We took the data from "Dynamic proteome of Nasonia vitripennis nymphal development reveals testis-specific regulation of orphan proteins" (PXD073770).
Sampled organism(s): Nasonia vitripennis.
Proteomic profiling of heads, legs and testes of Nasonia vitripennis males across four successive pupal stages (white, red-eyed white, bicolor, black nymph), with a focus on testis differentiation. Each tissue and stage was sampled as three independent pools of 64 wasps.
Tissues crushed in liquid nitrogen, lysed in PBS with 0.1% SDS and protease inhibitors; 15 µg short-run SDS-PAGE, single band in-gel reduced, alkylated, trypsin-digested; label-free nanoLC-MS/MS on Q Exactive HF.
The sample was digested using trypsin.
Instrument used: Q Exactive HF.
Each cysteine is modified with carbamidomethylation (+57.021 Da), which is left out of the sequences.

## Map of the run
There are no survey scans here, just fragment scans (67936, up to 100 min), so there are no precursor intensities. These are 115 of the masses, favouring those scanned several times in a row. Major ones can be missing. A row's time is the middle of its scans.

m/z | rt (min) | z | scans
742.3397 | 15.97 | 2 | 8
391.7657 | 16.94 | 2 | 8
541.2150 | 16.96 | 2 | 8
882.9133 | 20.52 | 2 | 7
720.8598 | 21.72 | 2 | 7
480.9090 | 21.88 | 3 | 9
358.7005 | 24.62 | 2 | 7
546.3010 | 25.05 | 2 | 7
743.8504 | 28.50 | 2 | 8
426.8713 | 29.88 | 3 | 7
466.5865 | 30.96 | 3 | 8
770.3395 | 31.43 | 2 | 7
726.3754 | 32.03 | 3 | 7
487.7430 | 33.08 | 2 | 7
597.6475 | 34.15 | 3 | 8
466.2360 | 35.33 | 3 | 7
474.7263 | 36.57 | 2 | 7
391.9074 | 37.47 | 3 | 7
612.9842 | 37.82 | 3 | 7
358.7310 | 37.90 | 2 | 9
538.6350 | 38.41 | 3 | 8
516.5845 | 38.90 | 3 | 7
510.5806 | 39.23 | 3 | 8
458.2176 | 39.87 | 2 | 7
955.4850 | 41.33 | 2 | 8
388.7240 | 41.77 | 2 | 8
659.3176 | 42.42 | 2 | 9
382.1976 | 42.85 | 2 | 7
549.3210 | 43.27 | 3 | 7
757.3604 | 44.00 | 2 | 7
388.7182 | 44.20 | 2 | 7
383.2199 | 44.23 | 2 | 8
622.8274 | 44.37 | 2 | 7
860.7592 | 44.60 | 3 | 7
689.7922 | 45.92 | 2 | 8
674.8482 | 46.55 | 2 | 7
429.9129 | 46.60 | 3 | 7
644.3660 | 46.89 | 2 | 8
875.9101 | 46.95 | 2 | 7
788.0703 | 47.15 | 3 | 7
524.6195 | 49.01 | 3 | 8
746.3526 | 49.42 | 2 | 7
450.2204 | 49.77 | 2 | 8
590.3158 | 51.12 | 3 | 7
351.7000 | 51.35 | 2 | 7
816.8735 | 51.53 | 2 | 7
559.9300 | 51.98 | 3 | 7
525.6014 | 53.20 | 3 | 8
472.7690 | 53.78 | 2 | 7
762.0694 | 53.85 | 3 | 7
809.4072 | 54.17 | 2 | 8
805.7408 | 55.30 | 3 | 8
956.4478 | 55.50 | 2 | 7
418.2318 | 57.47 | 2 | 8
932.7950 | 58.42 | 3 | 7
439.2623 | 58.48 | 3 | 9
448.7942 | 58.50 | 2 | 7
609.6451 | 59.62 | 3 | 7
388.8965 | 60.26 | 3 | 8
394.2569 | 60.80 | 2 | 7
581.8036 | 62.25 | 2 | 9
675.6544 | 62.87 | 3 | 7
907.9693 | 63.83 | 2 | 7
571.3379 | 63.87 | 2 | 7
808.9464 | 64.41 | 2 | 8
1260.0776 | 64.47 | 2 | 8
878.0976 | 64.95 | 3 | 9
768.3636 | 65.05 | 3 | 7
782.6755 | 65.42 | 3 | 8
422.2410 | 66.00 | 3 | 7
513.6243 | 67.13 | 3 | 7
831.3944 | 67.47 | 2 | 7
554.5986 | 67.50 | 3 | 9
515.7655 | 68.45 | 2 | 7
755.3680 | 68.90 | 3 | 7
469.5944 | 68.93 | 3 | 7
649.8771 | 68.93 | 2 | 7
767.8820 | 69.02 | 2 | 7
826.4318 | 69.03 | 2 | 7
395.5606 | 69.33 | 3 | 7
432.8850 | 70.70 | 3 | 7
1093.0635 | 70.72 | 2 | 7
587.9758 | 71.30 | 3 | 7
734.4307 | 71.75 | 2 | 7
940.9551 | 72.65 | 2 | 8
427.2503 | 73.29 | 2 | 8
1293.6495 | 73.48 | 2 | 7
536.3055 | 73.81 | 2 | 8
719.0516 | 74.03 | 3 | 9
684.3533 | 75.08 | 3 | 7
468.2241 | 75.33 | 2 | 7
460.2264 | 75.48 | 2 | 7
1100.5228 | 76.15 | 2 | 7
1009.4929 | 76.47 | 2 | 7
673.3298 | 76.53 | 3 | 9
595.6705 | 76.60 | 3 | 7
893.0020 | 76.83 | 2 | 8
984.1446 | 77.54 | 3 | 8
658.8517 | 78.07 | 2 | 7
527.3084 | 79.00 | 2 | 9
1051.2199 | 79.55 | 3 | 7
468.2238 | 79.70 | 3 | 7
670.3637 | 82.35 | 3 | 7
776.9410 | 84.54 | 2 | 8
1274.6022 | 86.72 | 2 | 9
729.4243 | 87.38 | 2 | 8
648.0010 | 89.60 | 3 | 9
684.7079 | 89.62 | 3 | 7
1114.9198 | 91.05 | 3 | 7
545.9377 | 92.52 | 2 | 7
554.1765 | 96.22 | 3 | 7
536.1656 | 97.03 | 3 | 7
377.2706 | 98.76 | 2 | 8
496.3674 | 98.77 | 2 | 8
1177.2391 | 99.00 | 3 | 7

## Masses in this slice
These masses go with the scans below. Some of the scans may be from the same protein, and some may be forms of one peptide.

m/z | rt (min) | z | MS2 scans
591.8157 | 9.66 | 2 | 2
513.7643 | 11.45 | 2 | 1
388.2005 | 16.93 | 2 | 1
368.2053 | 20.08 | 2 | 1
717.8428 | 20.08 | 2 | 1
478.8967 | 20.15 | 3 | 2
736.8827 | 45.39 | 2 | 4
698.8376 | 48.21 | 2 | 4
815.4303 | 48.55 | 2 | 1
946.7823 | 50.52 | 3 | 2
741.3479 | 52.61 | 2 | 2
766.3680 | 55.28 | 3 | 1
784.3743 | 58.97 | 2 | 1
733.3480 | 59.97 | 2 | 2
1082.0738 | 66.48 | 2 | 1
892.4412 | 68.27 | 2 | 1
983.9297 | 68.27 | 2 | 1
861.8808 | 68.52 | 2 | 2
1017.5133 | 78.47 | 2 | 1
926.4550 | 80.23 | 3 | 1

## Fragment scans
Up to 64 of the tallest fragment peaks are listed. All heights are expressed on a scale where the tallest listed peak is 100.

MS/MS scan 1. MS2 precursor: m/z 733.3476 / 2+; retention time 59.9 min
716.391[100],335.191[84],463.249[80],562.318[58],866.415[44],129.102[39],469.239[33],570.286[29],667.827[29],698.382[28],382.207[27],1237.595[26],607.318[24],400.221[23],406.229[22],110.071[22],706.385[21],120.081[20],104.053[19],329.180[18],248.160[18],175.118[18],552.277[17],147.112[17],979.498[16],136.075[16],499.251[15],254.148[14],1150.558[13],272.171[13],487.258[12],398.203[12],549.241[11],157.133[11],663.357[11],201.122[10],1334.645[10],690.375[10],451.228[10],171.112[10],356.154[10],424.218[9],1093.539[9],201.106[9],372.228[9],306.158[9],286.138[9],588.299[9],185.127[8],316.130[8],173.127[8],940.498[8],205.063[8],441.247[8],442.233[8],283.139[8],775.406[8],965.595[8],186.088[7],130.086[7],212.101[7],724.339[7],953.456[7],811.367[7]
Fragment matches:
* 175.118 = y1 +R
* 272.171 = y2 +P
* 607.318 = y5 +SFT
* 706.385 = y6 +V
* 866.415 = y7 +C
* 979.498 = y8 +I
* 1093.539 = y9 +N
* 1150.558 = y10 +G
* 1237.595 = y11 +S
* 1334.645 = y12 +P
* 667.827 = y12^2+
* 316.130 = b3 +MPS
* 201.106 = a2
* 724.339 = precursor-18^2+
* 356.154 = internal PSGN
* 469.239 = internal PSGNI
* 104.053 = imm M
* 120.081 = imm F
Assignment: MPSGNICVSFTPR
Match probability: 99%
Next best: none
Protein: Calponin-homology (CH) domain-containing protein (A0A7M7LQ93)

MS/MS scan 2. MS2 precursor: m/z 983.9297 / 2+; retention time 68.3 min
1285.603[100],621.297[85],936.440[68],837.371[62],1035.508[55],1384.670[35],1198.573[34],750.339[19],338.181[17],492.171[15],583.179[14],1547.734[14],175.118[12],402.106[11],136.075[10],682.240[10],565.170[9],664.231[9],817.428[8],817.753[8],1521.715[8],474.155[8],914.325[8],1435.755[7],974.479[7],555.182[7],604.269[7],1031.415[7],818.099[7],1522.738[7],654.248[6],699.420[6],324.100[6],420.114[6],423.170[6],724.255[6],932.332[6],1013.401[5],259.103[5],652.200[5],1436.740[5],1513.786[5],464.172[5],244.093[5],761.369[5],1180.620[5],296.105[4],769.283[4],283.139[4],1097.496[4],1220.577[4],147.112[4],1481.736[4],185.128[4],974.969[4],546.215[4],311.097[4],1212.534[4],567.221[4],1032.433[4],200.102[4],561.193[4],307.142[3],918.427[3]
Fragment matches:
* 175.118 = y1 +R
* 338.181 = y2 +Y
* 621.297 = y5 +PGE
* 750.339 = y6 +E
* 837.371 = y7 +S
* 936.440 = y8 +V
* 1035.508 = y9 +V
* 1198.573 = y10 +Y
* 1285.603 = y11 +S
* 1384.670 = y12 +V
* 1547.734 = y13 +Y
* 420.114 = b4
* 583.179 = b5 +Y
* 769.283 = b7 +VS
* 1031.415 = b9 +YV
* 604.269 = y5-17
* 918.427 = y8-18
* 402.106 = b4-18
* 565.170 = b5-18
* 664.231 = b6-18
* 914.325 = b8-18
* 1013.401 = b9-18
* 555.182 = a5
* 296.105 = internal CY-28
* 324.100 = internal CY
* 423.170 = internal CYV
* 136.075 = imm Y
Assignment: DGSCYVSYVVSEPGEYR
Match probability: 99%
Next best: none
Protein: Calponin-homology (CH) domain-containing protein (A0A7M7LQ93)

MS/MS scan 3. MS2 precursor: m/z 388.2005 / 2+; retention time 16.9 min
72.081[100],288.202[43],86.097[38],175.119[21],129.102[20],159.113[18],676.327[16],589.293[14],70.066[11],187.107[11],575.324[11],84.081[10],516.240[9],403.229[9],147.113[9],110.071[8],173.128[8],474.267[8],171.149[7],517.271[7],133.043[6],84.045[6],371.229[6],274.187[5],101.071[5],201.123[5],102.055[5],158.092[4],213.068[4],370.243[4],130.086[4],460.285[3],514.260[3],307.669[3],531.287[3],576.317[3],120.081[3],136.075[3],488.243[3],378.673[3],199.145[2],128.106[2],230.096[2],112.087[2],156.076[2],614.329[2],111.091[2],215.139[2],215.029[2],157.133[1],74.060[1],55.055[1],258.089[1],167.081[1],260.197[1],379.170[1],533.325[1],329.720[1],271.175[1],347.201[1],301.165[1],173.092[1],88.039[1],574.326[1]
Fragment matches:
* 175.119 = y1 +R
* 288.202 = y2 +I
* 403.229 = y3 +D
* 474.267 = y4 +A
* 589.293 = y5 +D
* 676.327 = y6 +S
* 187.107 = b2 +VS
* 158.092 = y1-17
* 271.175 = y2-17
* 159.113 = a2
* 72.081 = imm V
* 86.097 = imm L/I
* 88.039 = imm D
* 112.087 = imm R-17
Assignment: VSDADIR
Match probability: 99%
Next best: none
Protein: Calponin-homology (CH) domain-containing protein (A0A7M7LQ93)

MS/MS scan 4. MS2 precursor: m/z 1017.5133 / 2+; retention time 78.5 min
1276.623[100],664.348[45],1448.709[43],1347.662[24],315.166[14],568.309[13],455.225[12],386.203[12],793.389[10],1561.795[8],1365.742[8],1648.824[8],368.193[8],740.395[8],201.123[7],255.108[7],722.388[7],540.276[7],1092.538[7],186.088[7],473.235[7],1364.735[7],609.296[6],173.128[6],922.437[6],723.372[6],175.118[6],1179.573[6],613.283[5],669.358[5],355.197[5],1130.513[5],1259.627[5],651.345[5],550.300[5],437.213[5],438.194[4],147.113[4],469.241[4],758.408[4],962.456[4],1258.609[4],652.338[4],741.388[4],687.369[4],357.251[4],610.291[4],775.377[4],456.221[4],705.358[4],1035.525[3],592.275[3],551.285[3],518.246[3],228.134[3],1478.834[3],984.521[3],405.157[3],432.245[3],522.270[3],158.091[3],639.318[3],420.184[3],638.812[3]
Fragment matches:
* 147.113 = y1 +K
* 664.348 = y5
* 793.389 = y6 +E
* 922.437 = y7 +E
* 1035.525 = y8 +L
* 1092.538 = y9 +G
* 1179.573 = y10 +S
* 1276.623 = y11 +P
* 638.812 = y11^2+
* 1347.662 = y12 +A
* 1448.709 = y13 +T
* 1561.795 = y14 +I
* 1648.824 = y15 +S
* 201.123 = b2 +SL
* 315.166 = b3 +N
* 386.203 = b4 +A
* 473.235 = b5 +S
* 687.369 = b7 +IT
* 758.408 = b8 +A
* 775.377 = y6-18
* 1258.609 = y11-18
* 368.193 = b4-18
* 455.225 = b5-18
* 568.309 = b6-18
* 669.358 = b7-18
* 740.395 = b8-18
* 173.128 = a2
* 158.091 = internal NA-28
* 186.088 = internal NA
* 228.134 = internal LN
* 355.197 = internal PSGL
* 405.157 = internal PCF
* 518.246 = internal PCFL
* 613.283 = internal PSGLEE
* 639.318 = y11^2+ isotope
Assignment: SLNASITAPSGLEEPCFLK
Match probability: 99%
Next best: none
Protein: Calponin-homology (CH) domain-containing protein (A0A7M7LQ93)

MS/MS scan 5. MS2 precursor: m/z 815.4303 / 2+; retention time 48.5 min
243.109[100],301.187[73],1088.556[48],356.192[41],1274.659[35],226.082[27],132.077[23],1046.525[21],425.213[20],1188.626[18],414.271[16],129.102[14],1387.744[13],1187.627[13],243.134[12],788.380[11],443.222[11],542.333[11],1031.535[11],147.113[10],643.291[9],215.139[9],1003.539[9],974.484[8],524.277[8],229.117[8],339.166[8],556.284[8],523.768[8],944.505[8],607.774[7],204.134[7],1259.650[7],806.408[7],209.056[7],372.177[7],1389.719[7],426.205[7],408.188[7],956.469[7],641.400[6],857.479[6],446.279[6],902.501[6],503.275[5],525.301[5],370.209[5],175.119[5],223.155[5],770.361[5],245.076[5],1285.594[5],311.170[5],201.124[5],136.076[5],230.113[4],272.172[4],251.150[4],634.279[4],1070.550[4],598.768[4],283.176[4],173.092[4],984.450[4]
Fragment matches:
* 147.113 = y1 +K
* 204.134 = y2 +G
* 301.187 = y3 +P
* 414.271 = y4 +L
* 542.333 = y5 +Q
* 641.400 = y6 +V
* 857.479 = y8 +SE
* 944.505 = y9 +S
* 1031.535 = y10 +S
* 1088.556 = y11 +G
* 1187.627 = y12 +V
* 1274.659 = y13 +S
* 1387.744 = y14 +I
* 243.109 = b2 +NQ
* 356.192 = b3 +I
* 443.222 = b4 +S
* 129.102 = y1-18
* 283.176 = y3-18
* 525.301 = y5-17
* 1070.550 = y11-18
* 226.082 = b2-17
* 339.166 = b3-17
* 425.213 = b4-18
* 524.277 = b5-18
* 201.124 = internal IS
* 229.117 = internal EV
* 1188.626 = y12 isotope
Assignment: NQISVGSSSEVQLPGK
Match probability: 90%
Next best: none
Protein: Calponin-homology (CH) domain-containing protein (A0A7M7LQ93)

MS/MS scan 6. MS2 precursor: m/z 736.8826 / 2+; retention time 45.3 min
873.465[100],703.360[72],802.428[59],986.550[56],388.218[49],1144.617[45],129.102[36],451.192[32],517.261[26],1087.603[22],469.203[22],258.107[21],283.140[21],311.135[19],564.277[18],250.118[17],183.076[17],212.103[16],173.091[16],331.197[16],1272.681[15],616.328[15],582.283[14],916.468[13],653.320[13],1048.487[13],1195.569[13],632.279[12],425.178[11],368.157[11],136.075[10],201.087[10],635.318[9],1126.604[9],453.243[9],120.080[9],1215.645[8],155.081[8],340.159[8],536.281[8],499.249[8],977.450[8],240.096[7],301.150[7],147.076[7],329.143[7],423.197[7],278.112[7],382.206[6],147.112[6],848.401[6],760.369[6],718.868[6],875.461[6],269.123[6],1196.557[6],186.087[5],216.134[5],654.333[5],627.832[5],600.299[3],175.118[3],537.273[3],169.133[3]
Fragment matches:
* 147.112 = y1 +K
* 331.197 = y3 +PS
* 388.218 = y4 +G
* 517.261 = y5 +E
* 616.328 = y6 +V
* 703.360 = y7 +S
* 802.428 = y8 +V
* 873.465 = y9 +A
* 986.550 = y10 +L
* 1087.603 = y11 +T
* 1144.617 = y12 +G
* 1215.645 = y13 +A
* 1272.681 = y14 +G
* 201.087 = b2 +EA
* 258.107 = b3 +G
* 329.143 = b4 +A
* 600.299 = b7 +GTL
* 129.102 = y1-18
* 216.134 = y2-18
* 499.249 = y5-18
* 1126.604 = y12-18
* 627.832 = y14-18^2+
* 183.076 = b2-18
* 240.096 = b3-18
* 311.135 = b4-18
* 368.157 = b5-18
* 469.203 = b6-18
* 582.283 = b7-18
* 653.320 = b8-18
* 173.091 = a2
* 301.150 = a4
* 155.081 = internal GP
* 186.087 = internal GAG
Assignment: EAGAGTLAVSVEGPSK
Match probability: 99%
Next best: none
Protein: Calponin-homology (CH) domain-containing protein (A0A7M7LQ93)

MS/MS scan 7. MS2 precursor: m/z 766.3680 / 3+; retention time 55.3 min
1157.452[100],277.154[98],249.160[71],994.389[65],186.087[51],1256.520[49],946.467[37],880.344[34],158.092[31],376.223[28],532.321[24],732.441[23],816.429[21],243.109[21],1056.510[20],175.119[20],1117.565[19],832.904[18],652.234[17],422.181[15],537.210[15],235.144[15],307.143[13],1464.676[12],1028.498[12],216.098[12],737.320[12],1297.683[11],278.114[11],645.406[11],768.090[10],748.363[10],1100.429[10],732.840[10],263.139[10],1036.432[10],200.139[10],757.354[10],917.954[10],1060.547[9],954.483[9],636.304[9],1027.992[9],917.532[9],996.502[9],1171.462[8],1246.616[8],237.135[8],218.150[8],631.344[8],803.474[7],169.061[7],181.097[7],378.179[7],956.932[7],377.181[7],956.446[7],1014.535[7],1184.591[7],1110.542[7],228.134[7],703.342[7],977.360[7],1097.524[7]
Fragment matches:
* 307.143 = y2 +CK
* 748.363 = y6
* 1060.547 = y9 +PSK
* 1117.565 = y10 +G
* 1246.616 = y11 +E
* 1464.676 = y13 +SM
* 732.840 = y13^2+
* 832.904 = y15^2+ +SL
* 917.954 = y17^2+ +GL
* 946.467 = y18^2+ +G
* 1027.992 = y19^2+ +Y
* 1056.510 = y20^2+ +G
* 186.087 = b2 +NA
* 243.109 = b3 +G
* 169.061 = b2-17
* 158.092 = a2
* 228.134 = internal GGL
* 278.114 = internal GYG
* 1028.498 = y19^2+ isotope
Assignment: NAGYGGLSLSMEGPSKAEIQCK
Match probability: 99%
Next best: none
Protein: Calponin-homology (CH) domain-containing protein (A0A7M7LQ93)

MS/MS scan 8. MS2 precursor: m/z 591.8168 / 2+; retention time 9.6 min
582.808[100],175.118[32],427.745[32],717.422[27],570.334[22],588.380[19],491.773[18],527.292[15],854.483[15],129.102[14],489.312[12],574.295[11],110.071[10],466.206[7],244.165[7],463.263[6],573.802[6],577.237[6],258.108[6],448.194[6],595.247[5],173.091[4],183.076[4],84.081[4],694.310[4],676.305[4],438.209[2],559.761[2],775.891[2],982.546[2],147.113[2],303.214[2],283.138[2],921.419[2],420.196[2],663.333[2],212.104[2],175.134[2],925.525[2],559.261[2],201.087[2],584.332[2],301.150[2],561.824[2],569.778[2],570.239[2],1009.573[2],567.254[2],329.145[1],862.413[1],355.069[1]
Fragment matches:
* 175.118 = y1 +R
* 303.214 = y2 +K
* 489.312 = y4 +SV
* 588.380 = y5 +V
* 717.422 = y6 +E
* 854.483 = y7 +H
* 427.745 = y7^2+
* 925.525 = y8 +A
* 463.263 = y8^2+
* 982.546 = y9 +G
* 491.773 = y9^2+
* 527.292 = y10^2+ +A
* 201.087 = b2 +EA
* 258.108 = b3 +G
* 329.145 = b4 +A
* 466.206 = b5 +H
* 595.247 = b6 +E
* 694.310 = b7 +V
* 183.076 = b2-18
* 448.194 = b5-18
* 577.237 = b6-18
* 676.305 = b7-18
* 862.413 = b9-18
* 173.091 = a2
* 301.150 = a4
* 438.209 = a5
* 567.254 = a6
* 582.808 = precursor-18^2+
* 84.081 = imm K-17
* 110.071 = imm H
Assignment: EAGAHEVSVKR
Match probability: 99%
Next best: none
Protein: Calponin-homology (CH) domain-containing protein (A0A7M7LQ93)

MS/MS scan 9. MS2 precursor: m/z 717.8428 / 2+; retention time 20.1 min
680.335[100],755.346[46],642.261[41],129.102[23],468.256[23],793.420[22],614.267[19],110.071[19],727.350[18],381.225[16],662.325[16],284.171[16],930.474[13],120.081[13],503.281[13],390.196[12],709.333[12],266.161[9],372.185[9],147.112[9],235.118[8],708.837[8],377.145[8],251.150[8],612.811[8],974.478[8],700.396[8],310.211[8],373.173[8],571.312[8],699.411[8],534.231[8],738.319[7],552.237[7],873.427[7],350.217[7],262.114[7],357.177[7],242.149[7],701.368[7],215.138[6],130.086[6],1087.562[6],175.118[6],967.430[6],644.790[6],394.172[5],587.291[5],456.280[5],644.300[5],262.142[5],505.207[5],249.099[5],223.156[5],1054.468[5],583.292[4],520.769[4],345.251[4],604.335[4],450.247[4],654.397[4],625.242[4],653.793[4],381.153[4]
Fragment matches:
* 147.112 = y1 +K
* 284.171 = y2 +H
* 381.225 = y3 +P
* 468.256 = y4 +S
* 583.292 = y5 +D
* 680.335 = y6 +P
* 793.420 = y7 +I
* 930.474 = y8 +H
* 587.291 = y10^2+ +DQ
* 644.300 = y11^2+ +N
* 262.114 = b2 +FN
* 377.145 = b3 +D
* 505.207 = b4 +Q
* 642.261 = b5 +H
* 755.346 = b6 +I
* 967.430 = b8 +PD
* 1054.468 = b9 +S
* 644.790 = b11^2+ +PH
* 129.102 = y1-18
* 130.086 = y1-17
* 266.161 = y2-18
* 450.247 = y4-18
* 662.325 = y6-18
* 520.769 = y9-18^2+
* 625.242 = b5-17
* 738.319 = b6-17
* 614.267 = a5
* 727.350 = a6
* 708.837 = precursor-18^2+
* 709.333 = precursor-17^2+
* 223.156 = internal HI-28
* 235.118 = internal PH
* 251.150 = internal HI
* 381.153 = internal DQH
* 534.231 = internal PDSPH
* 110.071 = imm H
* 120.081 = imm F
Assignment: FNDQHIPDSPHK
Match probability: 99%
Next best: none
Protein: Calponin-homology (CH) domain-containing protein (A0A7M7LQ93)

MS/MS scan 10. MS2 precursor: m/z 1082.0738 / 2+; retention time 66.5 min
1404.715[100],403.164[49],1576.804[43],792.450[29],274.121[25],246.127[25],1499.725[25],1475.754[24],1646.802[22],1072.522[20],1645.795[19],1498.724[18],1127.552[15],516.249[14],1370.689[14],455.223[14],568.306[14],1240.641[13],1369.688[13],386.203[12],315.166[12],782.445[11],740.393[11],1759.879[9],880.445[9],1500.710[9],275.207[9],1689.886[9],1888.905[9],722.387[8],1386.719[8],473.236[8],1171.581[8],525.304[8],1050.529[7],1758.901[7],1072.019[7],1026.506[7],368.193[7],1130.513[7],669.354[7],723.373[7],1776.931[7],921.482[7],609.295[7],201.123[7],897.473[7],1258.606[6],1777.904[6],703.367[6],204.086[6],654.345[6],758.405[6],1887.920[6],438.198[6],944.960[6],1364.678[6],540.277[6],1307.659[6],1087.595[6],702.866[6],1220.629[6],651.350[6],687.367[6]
Fragment matches:
* 275.207 = y2 +KK
* 792.450 = y6
* 921.482 = y7 +E
* 1050.529 = y8 +E
* 1220.629 = y10 +GL
* 1307.659 = y11 +S
* 654.345 = y11^2+
* 1404.715 = y12 +P
* 702.866 = y12^2+
* 1475.754 = y13 +A
* 1576.804 = y14 +T
* 1689.886 = y15 +I
* 1776.931 = y16 +S
* 201.123 = b2 +SL
* 315.166 = b3 +N
* 386.203 = b4 +A
* 473.236 = b5 +S
* 687.367 = b7 +IT
* 758.405 = b8 +A
* 1370.689 = b14
* 1887.920 = b18
* 1386.719 = y12-18
* 1758.901 = y16-18
* 1759.879 = y16-17
* 880.445 = y16-17^2+
* 368.193 = b4-18
* 455.223 = b5-18
* 568.306 = b6-18
* 669.354 = b7-18
* 740.393 = b8-18
* 703.367 = y12^2+ isotope
Assignment: SLNASITAPSGLEEPCFLKK with an M+1 precursor
Match probability: 90%
Next best: none
Protein: Calponin-homology (CH) domain-containing protein (A0A7M7LQ93)

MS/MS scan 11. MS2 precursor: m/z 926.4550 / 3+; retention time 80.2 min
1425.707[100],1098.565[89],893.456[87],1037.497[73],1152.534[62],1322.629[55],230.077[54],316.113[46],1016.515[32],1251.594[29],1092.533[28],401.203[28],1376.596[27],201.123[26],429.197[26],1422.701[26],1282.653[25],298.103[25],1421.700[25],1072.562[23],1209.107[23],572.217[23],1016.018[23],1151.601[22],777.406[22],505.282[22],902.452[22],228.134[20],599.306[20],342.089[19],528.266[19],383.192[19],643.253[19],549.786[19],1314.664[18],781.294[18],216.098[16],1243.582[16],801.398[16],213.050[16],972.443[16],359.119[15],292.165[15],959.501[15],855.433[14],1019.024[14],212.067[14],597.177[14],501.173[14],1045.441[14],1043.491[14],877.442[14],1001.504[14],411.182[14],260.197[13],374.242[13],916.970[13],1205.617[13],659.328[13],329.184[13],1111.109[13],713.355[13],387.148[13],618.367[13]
Fragment matches:
* 260.197 = y2 +LK
* 374.242 = y3 +N
* 505.282 = y4 +M
* 618.367 = y5 +I
* 1001.504 = y8 +GYY
* 1098.565 = y9 +P
* 549.786 = y9^2+
* 1425.707 = y12 +PTE
* 713.355 = y12^2+
* 777.406 = y13^2+ +K
* 902.452 = y15^2+ +SY
* 1016.018 = y17^2+ +NI
* 1072.562 = y18^2+ +L
* 1151.601 = y20^2+ +GT
* 1209.107 = y21^2+ +D
* 230.077 = b2 +DN
* 359.119 = b3 +E
* 893.456 = y15-18^2+
* 212.067 = b2-18
* 213.050 = b2-17
* 342.089 = b3-17
* 201.123 = internal IS
* 228.134 = internal LN
* 292.165 = internal YK
* 329.184 = internal TLN
* 1016.515 = y17^2+ isotope
Assignment: DNEDGTLNISYKPTEPGYYIMNLK with an M+2 precursor
Match probability: 90%
Next best: none
Protein: Calponin-homology (CH) domain-containing protein (A0A7M7LQ93)

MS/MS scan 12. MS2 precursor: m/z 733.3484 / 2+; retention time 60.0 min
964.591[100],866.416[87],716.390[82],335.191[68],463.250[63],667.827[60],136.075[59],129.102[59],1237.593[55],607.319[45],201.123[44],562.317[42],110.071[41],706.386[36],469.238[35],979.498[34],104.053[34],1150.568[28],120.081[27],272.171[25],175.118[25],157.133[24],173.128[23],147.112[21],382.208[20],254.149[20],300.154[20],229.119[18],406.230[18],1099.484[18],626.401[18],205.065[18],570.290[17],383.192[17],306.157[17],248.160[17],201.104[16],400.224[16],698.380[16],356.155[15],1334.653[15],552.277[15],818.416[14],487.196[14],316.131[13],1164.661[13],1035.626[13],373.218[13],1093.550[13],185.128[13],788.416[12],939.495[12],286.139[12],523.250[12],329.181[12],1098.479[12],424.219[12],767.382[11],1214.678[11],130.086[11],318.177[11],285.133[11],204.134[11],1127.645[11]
Same precursor as scan 1 and at about the same time. Recurring here: that scan's y6, y7, y8, y9, y10, y11, y12 and y12^2+.
Fragment matches:
* 175.118 = y1 +R
* 272.171 = y2 +P
* 373.218 = y3 +T
* 607.319 = y5 +SF
* 706.386 = y6 +V
* 866.416 = y7 +C
* 979.498 = y8 +I
* 1093.550 = y9 +N
* 1150.568 = y10 +G
* 1237.593 = y11 +S
* 1334.653 = y12 +P
* 667.827 = y12^2+
* 316.131 = b3 +MPS
* 487.196 = b5 +GN
* 201.104 = a2
* 356.155 = internal PSGN
* 469.238 = internal PSGNI
* 104.053 = imm M
* 120.081 = imm F
Assignment: MPSGNICVSFTPR
Match probability: 99%
Next best: none
Protein: Calponin-homology (CH) domain-containing protein (A0A7M7LQ93)

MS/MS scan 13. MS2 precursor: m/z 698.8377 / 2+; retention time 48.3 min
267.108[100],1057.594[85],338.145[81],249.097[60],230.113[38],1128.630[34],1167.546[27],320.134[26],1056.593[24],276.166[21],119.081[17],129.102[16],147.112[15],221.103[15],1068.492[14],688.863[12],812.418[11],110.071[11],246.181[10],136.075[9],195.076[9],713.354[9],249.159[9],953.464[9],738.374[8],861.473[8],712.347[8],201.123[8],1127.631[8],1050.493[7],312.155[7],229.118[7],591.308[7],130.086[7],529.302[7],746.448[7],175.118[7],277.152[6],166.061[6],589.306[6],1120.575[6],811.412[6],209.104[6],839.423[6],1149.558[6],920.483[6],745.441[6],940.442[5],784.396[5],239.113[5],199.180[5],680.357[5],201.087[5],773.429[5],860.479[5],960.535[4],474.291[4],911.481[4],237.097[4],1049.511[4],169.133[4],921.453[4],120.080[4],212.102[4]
Fragment matches:
* 175.118 = y1 +R
* 276.166 = y2 +T
* 591.308 = y5 +SID
* 738.374 = y6 +F
* 839.423 = y7 +T
* 953.464 = y8 +N
* 1068.492 = y9 +D
* 230.113 = b2 +TQ
* 1149.558 = y10-18
* 212.102 = b2-18
* 312.155 = b3-17
* 120.080 = imm F
Assignment: TQVDNTFSIDTR
Match probability: 99%
Next best: none
Protein: Calponin-homology (CH) domain-containing protein (A0A7M7LQ93)

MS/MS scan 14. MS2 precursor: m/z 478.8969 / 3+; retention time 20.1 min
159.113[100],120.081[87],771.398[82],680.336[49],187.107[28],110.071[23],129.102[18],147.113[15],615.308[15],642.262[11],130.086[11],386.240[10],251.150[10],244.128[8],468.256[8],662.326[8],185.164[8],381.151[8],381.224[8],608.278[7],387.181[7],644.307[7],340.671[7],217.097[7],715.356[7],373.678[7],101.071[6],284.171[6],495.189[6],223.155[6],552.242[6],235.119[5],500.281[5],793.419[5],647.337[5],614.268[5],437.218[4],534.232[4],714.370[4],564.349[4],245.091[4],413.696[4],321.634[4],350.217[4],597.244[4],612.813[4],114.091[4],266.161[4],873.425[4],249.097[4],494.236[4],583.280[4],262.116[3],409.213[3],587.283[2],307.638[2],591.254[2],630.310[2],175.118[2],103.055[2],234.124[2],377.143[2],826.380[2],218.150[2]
The same neutral mass as scan 9, in a different charge state and at about the same time. Recurring here: scan 9's y2, y3, y4, y5, y6, y7, y10^2+ and y11^2+.
Fragment matches:
* 147.113 = y1 +K
* 284.171 = y2 +H
* 381.224 = y3 +P
* 468.256 = y4 +S
* 583.280 = y5 +D
* 680.336 = y6 +P
* 340.671 = y6^2+
* 793.419 = y7 +I
* 587.283 = y10^2+ +DQH
* 644.307 = y11^2+ +N
* 262.116 = b2 +FN
* 377.143 = b3 +D
* 642.262 = b5 +QH
* 321.634 = b5^2+
* 129.102 = y1-18
* 130.086 = y1-17
* 266.161 = y2-18
* 662.326 = y6-18
* 245.091 = b2-17
* 234.124 = a2
* 614.268 = a5
* 381.151 = internal DQH
* 494.236 = internal DQHI
* 534.232 = internal PDSPH
* 101.071 = imm Q
* 110.071 = imm H
* 120.081 = imm F
Assignment: FNDQHIPDSPHK
Match probability: 99%
Next best: none
Protein: Calponin-homology (CH) domain-containing protein (A0A7M7LQ93)
Probable second peptide in the scan: SVGVDNPAAK/2 at m/z 479.25, with b2 187.107, y2 218.150, b3 244.128, y4 386.240, y5 500.281, y6 615.308, y8 771.398

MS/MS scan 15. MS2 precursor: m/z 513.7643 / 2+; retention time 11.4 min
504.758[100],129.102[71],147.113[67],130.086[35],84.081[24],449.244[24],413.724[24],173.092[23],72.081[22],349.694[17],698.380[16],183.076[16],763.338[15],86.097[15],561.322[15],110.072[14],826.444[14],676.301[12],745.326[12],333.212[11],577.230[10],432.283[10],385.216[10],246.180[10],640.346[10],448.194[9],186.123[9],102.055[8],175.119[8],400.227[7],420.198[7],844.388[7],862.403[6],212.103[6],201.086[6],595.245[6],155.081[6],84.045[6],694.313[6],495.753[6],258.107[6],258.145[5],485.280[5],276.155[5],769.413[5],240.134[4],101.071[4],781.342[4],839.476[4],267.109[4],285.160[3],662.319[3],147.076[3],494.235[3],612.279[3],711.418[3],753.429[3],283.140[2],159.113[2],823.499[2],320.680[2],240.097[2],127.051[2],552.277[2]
Relative to scan 8, this peptide measures about 156.10 Da lighter. Shared peaks include scan 8's b2, b3, b6 and b7. Moved by the same mass: that scan's y2 to 147.113 (y1 here), y4 to 333.212 (y3 here), y5 to 432.283 (y4 here), y6 to 561.322 (y5 here), y7 to 698.380 (y6 here).
Fragment matches:
* 147.113 = y1 +K
* 246.180 = y2 +V
* 333.212 = y3 +S
* 432.283 = y4 +V
* 561.322 = y5 +E
* 698.380 = y6 +H
* 349.694 = y6^2+
* 769.413 = y7 +A
* 385.216 = y7^2+
* 826.444 = y8 +G
* 413.724 = y8^2+
* 449.244 = y9^2+ +A
* 201.086 = b2 +EA
* 258.107 = b3 +G
* 595.245 = b6 +AHE
* 694.313 = b7 +V
* 781.342 = b8 +S
* 129.102 = y1-18
* 130.086 = y1-17
* 183.076 = b2-18
* 240.097 = b3-18
* 448.194 = b5-18
* 577.230 = b6-18
* 676.301 = b7-18
* 763.338 = b8-18
* 862.403 = b9-18
* 102.055 = a1
* 173.092 = a2
* 504.758 = precursor-18^2+
* 267.109 = internal HE
* 72.081 = imm V
* 84.045 = imm E-18
* 84.081 = imm K-17
* 110.072 = imm H
Assignment: EAGAHEVSVK
Match probability: 99%
Next best: none
Protein: Calponin-homology (CH) domain-containing protein (A0A7M7LQ93)

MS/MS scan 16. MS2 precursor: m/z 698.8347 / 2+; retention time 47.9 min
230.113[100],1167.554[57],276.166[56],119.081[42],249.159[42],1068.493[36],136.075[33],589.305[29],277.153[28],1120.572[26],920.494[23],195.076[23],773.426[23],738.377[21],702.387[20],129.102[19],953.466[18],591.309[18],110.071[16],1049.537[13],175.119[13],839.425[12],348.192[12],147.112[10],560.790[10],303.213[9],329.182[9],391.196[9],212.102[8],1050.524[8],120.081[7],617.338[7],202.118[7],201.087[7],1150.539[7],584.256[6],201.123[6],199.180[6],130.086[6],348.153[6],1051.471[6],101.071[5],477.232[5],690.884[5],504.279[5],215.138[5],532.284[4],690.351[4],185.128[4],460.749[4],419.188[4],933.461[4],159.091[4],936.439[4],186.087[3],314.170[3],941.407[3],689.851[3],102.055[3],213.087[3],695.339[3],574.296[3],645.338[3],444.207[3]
Same precursor as scan 13 and at about the same time. Recurring here: that scan's b2, y1, y2, y5, y6, y7, y8 and y9.
Fragment matches:
* 175.119 = y1 +R
* 276.166 = y2 +T
* 391.196 = y3 +D
* 504.279 = y4 +I
* 591.309 = y5 +S
* 738.377 = y6 +F
* 839.425 = y7 +T
* 953.466 = y8 +N
* 477.232 = y8^2+
* 1068.493 = y9 +D
* 1167.554 = y10 +V
* 230.113 = b2 +TQ
* 329.182 = b3 +V
* 444.207 = b4 +D
* 936.439 = y8-17
* 1051.471 = y9-17
* 1150.539 = y10-17
* 212.102 = b2-18
* 213.087 = b2-17
* 202.118 = a2
* 201.123 = internal SI
* 101.071 = imm Q
* 120.081 = imm F
Assignment: TQVDNTFSIDTR
Match probability: 90%
Next best: none
Protein: Calponin-homology (CH) domain-containing protein (A0A7M7LQ93)
Probable second peptide in the scan: YLAEFAIGNDRK/2 at m/z 698.86, with y1 147.112, b2 277.153, y2 303.213, b3 348.192, y4 532.284, y5 589.305, b6 695.339, y6 702.387, y7 773.426, y8 920.494, y9 1049.537, y10 1120.572

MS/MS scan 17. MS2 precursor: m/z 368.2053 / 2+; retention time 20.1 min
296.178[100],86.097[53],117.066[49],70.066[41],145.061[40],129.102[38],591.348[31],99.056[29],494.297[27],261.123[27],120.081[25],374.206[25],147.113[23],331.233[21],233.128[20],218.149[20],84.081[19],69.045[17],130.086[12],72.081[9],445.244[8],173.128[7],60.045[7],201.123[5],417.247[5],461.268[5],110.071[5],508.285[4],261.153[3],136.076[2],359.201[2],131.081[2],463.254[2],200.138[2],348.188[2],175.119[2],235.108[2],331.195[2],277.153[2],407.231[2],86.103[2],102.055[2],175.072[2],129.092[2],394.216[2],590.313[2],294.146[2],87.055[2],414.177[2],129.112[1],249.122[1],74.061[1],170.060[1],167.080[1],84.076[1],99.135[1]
Fragment matches:
* 147.113 = y1 +K
* 218.149 = y2 +A
* 331.233 = y3 +L
* 494.297 = y4 +Y
* 591.348 = y5 +P
* 296.178 = y5^2+
* 145.061 = b2 +GS
* 129.102 = y1-18
* 130.086 = y1-17
* 200.138 = y2-18
* 201.123 = y2-17
* 117.066 = a2
* 359.201 = precursor-18^2+
* 233.128 = internal PY-28
* 261.123 = internal PY
* 277.153 = internal YL
* 348.188 = internal YLA
* 374.206 = internal PYL
* 445.244 = internal PYLA
* 60.045 = imm S
* 70.066 = imm P
* 84.081 = imm K-17
* 86.097 = imm L/I
* 136.076 = imm Y
Assignment: GSPYLAK
Match probability: 99%
Next best: none
Protein: Calponin-homology (CH) domain-containing protein (A0A7M7LQ93)

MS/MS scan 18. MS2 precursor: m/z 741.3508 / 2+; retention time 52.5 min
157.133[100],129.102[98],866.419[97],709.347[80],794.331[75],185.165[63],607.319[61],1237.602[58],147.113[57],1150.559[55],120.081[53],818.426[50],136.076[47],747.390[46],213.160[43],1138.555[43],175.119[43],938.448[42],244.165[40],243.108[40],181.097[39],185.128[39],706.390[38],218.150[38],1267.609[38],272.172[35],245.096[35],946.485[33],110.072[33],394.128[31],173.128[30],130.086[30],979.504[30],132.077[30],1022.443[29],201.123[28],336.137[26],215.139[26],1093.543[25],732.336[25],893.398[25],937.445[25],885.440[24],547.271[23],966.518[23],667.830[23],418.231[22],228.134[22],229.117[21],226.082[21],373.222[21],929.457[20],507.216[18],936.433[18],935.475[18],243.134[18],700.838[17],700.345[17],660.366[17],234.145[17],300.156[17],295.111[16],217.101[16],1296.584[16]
Relative to scan 12, this peptide measures about 16.00 Da heavier. The peaks in common include scan 12's y5, y6, y7, y8, y9, y10, y11 and y12^2+.
Fragment matches:
* 175.119 = y1 +R
* 272.172 = y2 +P
* 373.222 = y3 +T
* 607.319 = y5 +SF
* 706.390 = y6 +V
* 866.419 = y7 +C
* 979.504 = y8 +I
* 1093.543 = y9 +N
* 1150.559 = y10 +G
* 1237.602 = y11 +S
* 667.830 = y12^2+ +P
* 245.096 = b2 +M[Oxidation]P
* 181.097 = b2-64
* 217.101 = a2
* 709.347 = precursor-64^2+
* 732.336 = precursor-18^2+
* 120.081 = imm F
Assignment: M[Oxidation]PSGNICVSFTPR
Match probability: 99%
Next best: none
Protein: Calponin-homology (CH) domain-containing protein (A0A7M7LQ93)

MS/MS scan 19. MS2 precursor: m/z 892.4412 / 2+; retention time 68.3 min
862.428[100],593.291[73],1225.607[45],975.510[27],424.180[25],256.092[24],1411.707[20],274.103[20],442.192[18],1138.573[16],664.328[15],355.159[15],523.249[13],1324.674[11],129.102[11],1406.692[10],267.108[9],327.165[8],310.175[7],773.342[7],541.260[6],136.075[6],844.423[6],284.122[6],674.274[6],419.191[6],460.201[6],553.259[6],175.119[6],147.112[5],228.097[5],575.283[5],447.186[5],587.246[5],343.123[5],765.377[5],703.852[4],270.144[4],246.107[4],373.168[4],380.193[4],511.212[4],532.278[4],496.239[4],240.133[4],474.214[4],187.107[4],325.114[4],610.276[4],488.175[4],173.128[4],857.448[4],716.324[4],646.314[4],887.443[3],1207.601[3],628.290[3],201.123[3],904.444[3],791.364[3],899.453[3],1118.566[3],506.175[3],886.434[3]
Fragment matches:
* 147.112 = y1 +K
* 310.175 = y2 +Y
* 496.239 = y4 +GE
* 593.291 = y5 +P
* 664.328 = y6 +A
* 765.377 = y7 +T
* 862.428 = y8 +P
* 975.510 = y9 +L
* 1138.573 = y10 +Y
* 1225.607 = y11 +S
* 1324.674 = y12 +V
* 1411.707 = y13 +S
* 274.103 = b3 +DGT
* 373.168 = b4 +V
* 460.201 = b5 +S
* 129.102 = y1-18
* 575.283 = y5-18
* 844.423 = y8-18
* 1207.601 = y11-18
* 256.092 = b3-18
* 355.159 = b4-18
* 442.192 = b5-18
* 541.260 = b6-18
* 628.290 = b7-18
* 904.444 = b9-18
* 246.107 = a3
* 173.128 = internal TV-28
* 187.107 = internal VS
* 201.123 = internal TV
* 270.144 = internal PTA
* 284.122 = internal PGE
* 327.165 = internal TAPG
* 447.186 = internal PGEY
* 553.259 = internal PTAPGE
* 136.075 = imm Y
Assignment: DGTVSVSYLPTAPGEYK
Match probability: 99%
Next best: none
Protein: Calponin-homology (CH) domain-containing protein (A0A7M7LQ93)

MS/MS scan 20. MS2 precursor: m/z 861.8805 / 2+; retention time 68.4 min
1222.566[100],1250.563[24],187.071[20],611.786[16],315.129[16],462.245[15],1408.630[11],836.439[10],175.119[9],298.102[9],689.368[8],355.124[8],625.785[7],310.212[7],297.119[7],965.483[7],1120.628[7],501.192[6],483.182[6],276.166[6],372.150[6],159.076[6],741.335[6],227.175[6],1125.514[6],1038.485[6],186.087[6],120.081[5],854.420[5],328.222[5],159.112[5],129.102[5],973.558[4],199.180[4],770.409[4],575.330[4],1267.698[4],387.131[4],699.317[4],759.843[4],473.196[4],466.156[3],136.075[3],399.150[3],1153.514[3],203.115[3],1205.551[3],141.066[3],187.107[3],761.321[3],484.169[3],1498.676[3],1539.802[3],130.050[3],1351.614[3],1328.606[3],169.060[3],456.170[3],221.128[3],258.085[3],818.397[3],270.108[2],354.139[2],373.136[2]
Fragment matches:
* 175.119 = y1 +R
* 276.166 = y2 +T
* 462.245 = y3 +W
* 575.330 = y4 +I
* 689.368 = y5 +N
* 836.439 = y6 +F
* 965.483 = y7 +E
* 1125.514 = y8 +C
* 1222.566 = y9 +P
* 611.786 = y9^2+
* 1351.614 = y10 +E
* 1408.630 = y11 +G
* 187.071 = b2 +GE
* 315.129 = b3 +Q
* 372.150 = b4 +G
* 501.192 = b5 +E
* 759.843 = y12-18^2+
* 169.060 = b2-18
* 297.119 = b3-18
* 298.102 = b3-17
* 354.139 = b4-18
* 355.124 = b4-17
* 483.182 = b5-18
* 484.169 = b5-17
* 159.076 = a2
* 473.196 = a5
* 186.087 = internal QG
* 387.131 = internal EPC
* 120.081 = imm F
Assignment: GEQGEPCEFNIWTR
Match probability: 99%
Next best: none
Protein: Calponin-homology (CH) domain-containing protein (A0A7M7LQ93)

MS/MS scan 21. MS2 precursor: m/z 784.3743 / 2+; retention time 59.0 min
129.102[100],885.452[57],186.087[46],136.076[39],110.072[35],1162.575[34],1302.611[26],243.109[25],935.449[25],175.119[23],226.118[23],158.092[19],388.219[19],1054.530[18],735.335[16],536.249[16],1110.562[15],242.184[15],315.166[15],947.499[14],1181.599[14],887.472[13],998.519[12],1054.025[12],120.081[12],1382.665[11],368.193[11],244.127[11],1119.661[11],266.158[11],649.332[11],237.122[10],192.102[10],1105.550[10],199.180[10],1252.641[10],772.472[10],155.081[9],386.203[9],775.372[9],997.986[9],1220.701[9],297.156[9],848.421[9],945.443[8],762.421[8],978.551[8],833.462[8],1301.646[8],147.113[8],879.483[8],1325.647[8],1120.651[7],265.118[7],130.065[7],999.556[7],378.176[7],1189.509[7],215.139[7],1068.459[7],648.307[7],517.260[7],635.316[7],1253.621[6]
Against scan 7, this peptide measures about 729.35 Da lighter. Shared peaks include that scan's b2 and b3. Shifted by that mass: that scan's y10 to 388.219 (y4 here), y11 to 517.260 (y5 here), y13 to 735.335 (y7 here).
Fragment matches:
* 147.113 = y1 +K
* 388.219 = y4 +GPS
* 517.260 = y5 +E
* 648.307 = y6 +M
* 735.335 = y7 +S
* 848.421 = y8 +L
* 935.449 = y9 +S
* 1105.550 = y11 +GL
* 1162.575 = y12 +G
* 1325.647 = y13 +Y
* 1382.665 = y14 +G
* 186.087 = b2 +NA
* 243.109 = b3 +G
* 129.102 = y1-18
* 158.092 = a2
* 775.372 = precursor-18^2+
* 136.076 = imm Y
Assignment: NAGYGGLSLSMEGPSK
Match probability: 99%
Next best: none
Protein: Calponin-homology (CH) domain-containing protein (A0A7M7LQ93)
Probable second peptide in the scan: ATAAAAYNALICGTAK/2 at m/z 783.90, with b3 244.127, b4 315.166, b5 386.203, y5 536.249, y6 649.332, y7 762.421, y9 947.499, y10 1110.562, y11 1181.599, y12 1252.641

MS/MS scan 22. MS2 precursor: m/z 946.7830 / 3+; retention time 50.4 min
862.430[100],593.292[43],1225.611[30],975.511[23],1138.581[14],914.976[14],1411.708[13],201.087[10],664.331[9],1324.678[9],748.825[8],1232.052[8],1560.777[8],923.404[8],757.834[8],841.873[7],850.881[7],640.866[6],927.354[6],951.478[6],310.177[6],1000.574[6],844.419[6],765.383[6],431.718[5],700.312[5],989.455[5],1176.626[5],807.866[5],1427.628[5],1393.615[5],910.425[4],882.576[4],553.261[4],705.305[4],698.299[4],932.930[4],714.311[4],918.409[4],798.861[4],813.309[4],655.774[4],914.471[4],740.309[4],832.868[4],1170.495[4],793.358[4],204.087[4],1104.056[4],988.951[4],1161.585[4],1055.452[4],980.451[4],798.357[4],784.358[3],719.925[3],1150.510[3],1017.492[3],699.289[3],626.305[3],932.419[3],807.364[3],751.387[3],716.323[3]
Compared with scan 19, this peptide measures about 1054.46 Da heavier. The peaks in common include scan 19's y6, y7, y8, y9, y10, y11, y12 and y13. Shifted by that mass: that scan's b4 to 1427.628 (b13 here).
Fragment matches:
* 310.177 = y2 +YK
* 593.292 = y5 +PGE
* 664.331 = y6 +A
* 765.383 = y7 +T
* 862.430 = y8 +P
* 431.718 = y8^2+
* 975.511 = y9 +L
* 1138.581 = y10 +Y
* 1225.611 = y11 +S
* 1324.678 = y12 +V
* 1411.708 = y13 +S
* 201.087 = b2 +AE
* 698.299 = b6
* 813.309 = b7 +D
* 927.354 = b8 +N
* 1055.452 = b9 +K
* 1170.495 = b10 +D
* 1427.628 = b13 +GTV
* 714.311 = b13^2+
* 757.834 = b14^2+ +S
* 807.364 = b15^2+ +V
* 850.881 = b16^2+ +S
* 932.419 = b17^2+ +Y
* 988.951 = b18^2+ +L
* 844.419 = y8-18
* 655.774 = b12-18^2+
* 705.305 = b13-18^2+
* 748.825 = b14-18^2+
* 798.357 = b15-18^2+
* 798.861 = b15-17^2+
* 841.873 = b16-18^2+
* 923.404 = b17-18^2+
* 980.451 = b18-17^2+
* 553.261 = internal PTAPGE
* 807.866 = b15^2+ isotope
* 989.455 = b18^2+ isotope
Assignment: AEISCHDNKDGTVSVSYLPTAPGEYK
Match probability: 99%
Next best: none
Protein: Calponin-homology (CH) domain-containing protein (A0A7M7LQ93)

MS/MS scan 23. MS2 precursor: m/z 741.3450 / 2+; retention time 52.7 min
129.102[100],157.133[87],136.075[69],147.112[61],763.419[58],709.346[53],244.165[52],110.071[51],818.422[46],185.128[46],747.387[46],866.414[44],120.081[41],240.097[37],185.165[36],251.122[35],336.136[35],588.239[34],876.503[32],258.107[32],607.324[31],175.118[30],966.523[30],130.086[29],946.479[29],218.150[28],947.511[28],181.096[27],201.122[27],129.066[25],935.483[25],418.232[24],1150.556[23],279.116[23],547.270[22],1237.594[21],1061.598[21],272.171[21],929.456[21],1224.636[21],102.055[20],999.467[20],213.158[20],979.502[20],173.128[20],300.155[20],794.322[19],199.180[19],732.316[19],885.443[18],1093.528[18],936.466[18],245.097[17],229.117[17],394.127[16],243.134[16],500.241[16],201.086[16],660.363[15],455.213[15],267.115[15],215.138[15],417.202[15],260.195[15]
Same precursor as scan 18 and at about the same time. The peaks in common include that scan's y1, y2, y5, y7, y8, y9, y10 and y11.
Fragment matches:
* 175.118 = y1 +R
* 272.171 = y2 +P
* 607.324 = y5 +SFT
* 866.414 = y7 +CV
* 979.502 = y8 +I
* 1093.528 = y9 +N
* 547.270 = y9^2+
* 1150.556 = y10 +G
* 1237.594 = y11 +S
* 245.097 = b2 +M[Oxidation]P
* 181.096 = b2-64
* 709.346 = precursor-64^2+
* 120.081 = imm F
Assignment: M[Oxidation]PSGNICVSFTPR
Match probability: 99%
Next best: none
Protein: Calponin-homology (CH) domain-containing protein (A0A7M7LQ93)

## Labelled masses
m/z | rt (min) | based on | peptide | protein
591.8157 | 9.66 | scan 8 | EAGAHEVSVKR | Calponin-homology (CH) domain-containing protein (A0A7M7LQ93)
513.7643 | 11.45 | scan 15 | EAGAHEVSVK | Calponin-homology (CH) domain-containing protein (A0A7M7LQ93)
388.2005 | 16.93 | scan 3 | VSDADIR | Calponin-homology (CH) domain-containing protein (A0A7M7LQ93)
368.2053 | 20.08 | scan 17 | GSPYLAK | Calponin-homology (CH) domain-containing protein (A0A7M7LQ93)
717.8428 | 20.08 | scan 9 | FNDQHIPDSPHK | Calponin-homology (CH) domain-containing protein (A0A7M7LQ93)
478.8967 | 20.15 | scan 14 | FNDQHIPDSPHK | Calponin-homology (CH) domain-containing protein (A0A7M7LQ93)
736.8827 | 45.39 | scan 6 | EAGAGTLAVSVEGPSK | Calponin-homology (CH) domain-containing protein (A0A7M7LQ93)
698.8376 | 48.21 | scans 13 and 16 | TQVDNTFSIDTR | Calponin-homology (CH) domain-containing protein (A0A7M7LQ93)
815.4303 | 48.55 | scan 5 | NQISVGSSSEVQLPGK | Calponin-homology (CH) domain-containing protein (A0A7M7LQ93)
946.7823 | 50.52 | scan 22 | AEISCHDNKDGTVSVSYLPTAPGEYK | Calponin-homology (CH) domain-containing protein (A0A7M7LQ93)
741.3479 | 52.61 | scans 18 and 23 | M[Oxidation]PSGNICVSFTPR | Calponin-homology (CH) domain-containing protein (A0A7M7LQ93)
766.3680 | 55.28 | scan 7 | NAGYGGLSLSMEGPSKAEIQCK | Calponin-homology (CH) domain-containing protein (A0A7M7LQ93)
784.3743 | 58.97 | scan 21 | NAGYGGLSLSMEGPSK | Calponin-homology (CH) domain-containing protein (A0A7M7LQ93)
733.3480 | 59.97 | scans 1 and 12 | MPSGNICVSFTPR | Calponin-homology (CH) domain-containing protein (A0A7M7LQ93)
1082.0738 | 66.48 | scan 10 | SLNASITAPSGLEEPCFLKK with an M+1 precursor | Calponin-homology (CH) domain-containing protein (A0A7M7LQ93)
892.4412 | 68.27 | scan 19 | DGTVSVSYLPTAPGEYK | Calponin-homology (CH) domain-containing protein (A0A7M7LQ93)
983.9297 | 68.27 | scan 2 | DGSCYVSYVVSEPGEYR | Calponin-homology (CH) domain-containing protein (A0A7M7LQ93)
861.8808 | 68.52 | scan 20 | GEQGEPCEFNIWTR | Calponin-homology (CH) domain-containing protein (A0A7M7LQ93)
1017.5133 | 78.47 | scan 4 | SLNASITAPSGLEEPCFLK | Calponin-homology (CH) domain-containing protein (A0A7M7LQ93)
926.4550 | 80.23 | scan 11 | DNEDGTLNISYKPTEPGYYIMNLK with an M+2 precursor | Calponin-homology (CH) domain-containing protein (A0A7M7LQ93)

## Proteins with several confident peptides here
- Scans 1, 2, 3, 4, 5, 6, 7, 8, 9, 10, 11, 12, 13, 14, 15, 16, 17, 18, 19, 20, 21, 22 and 23: 18 peptides of Calponin-homology (CH) domain-containing protein (A0A7M7LQ93). These scans cover residues 1504-1529, 1541-1547, 1556-1622, 1659-1716, 1850-1879, 1889-1905 and 1910-1921 of its 2242 residues.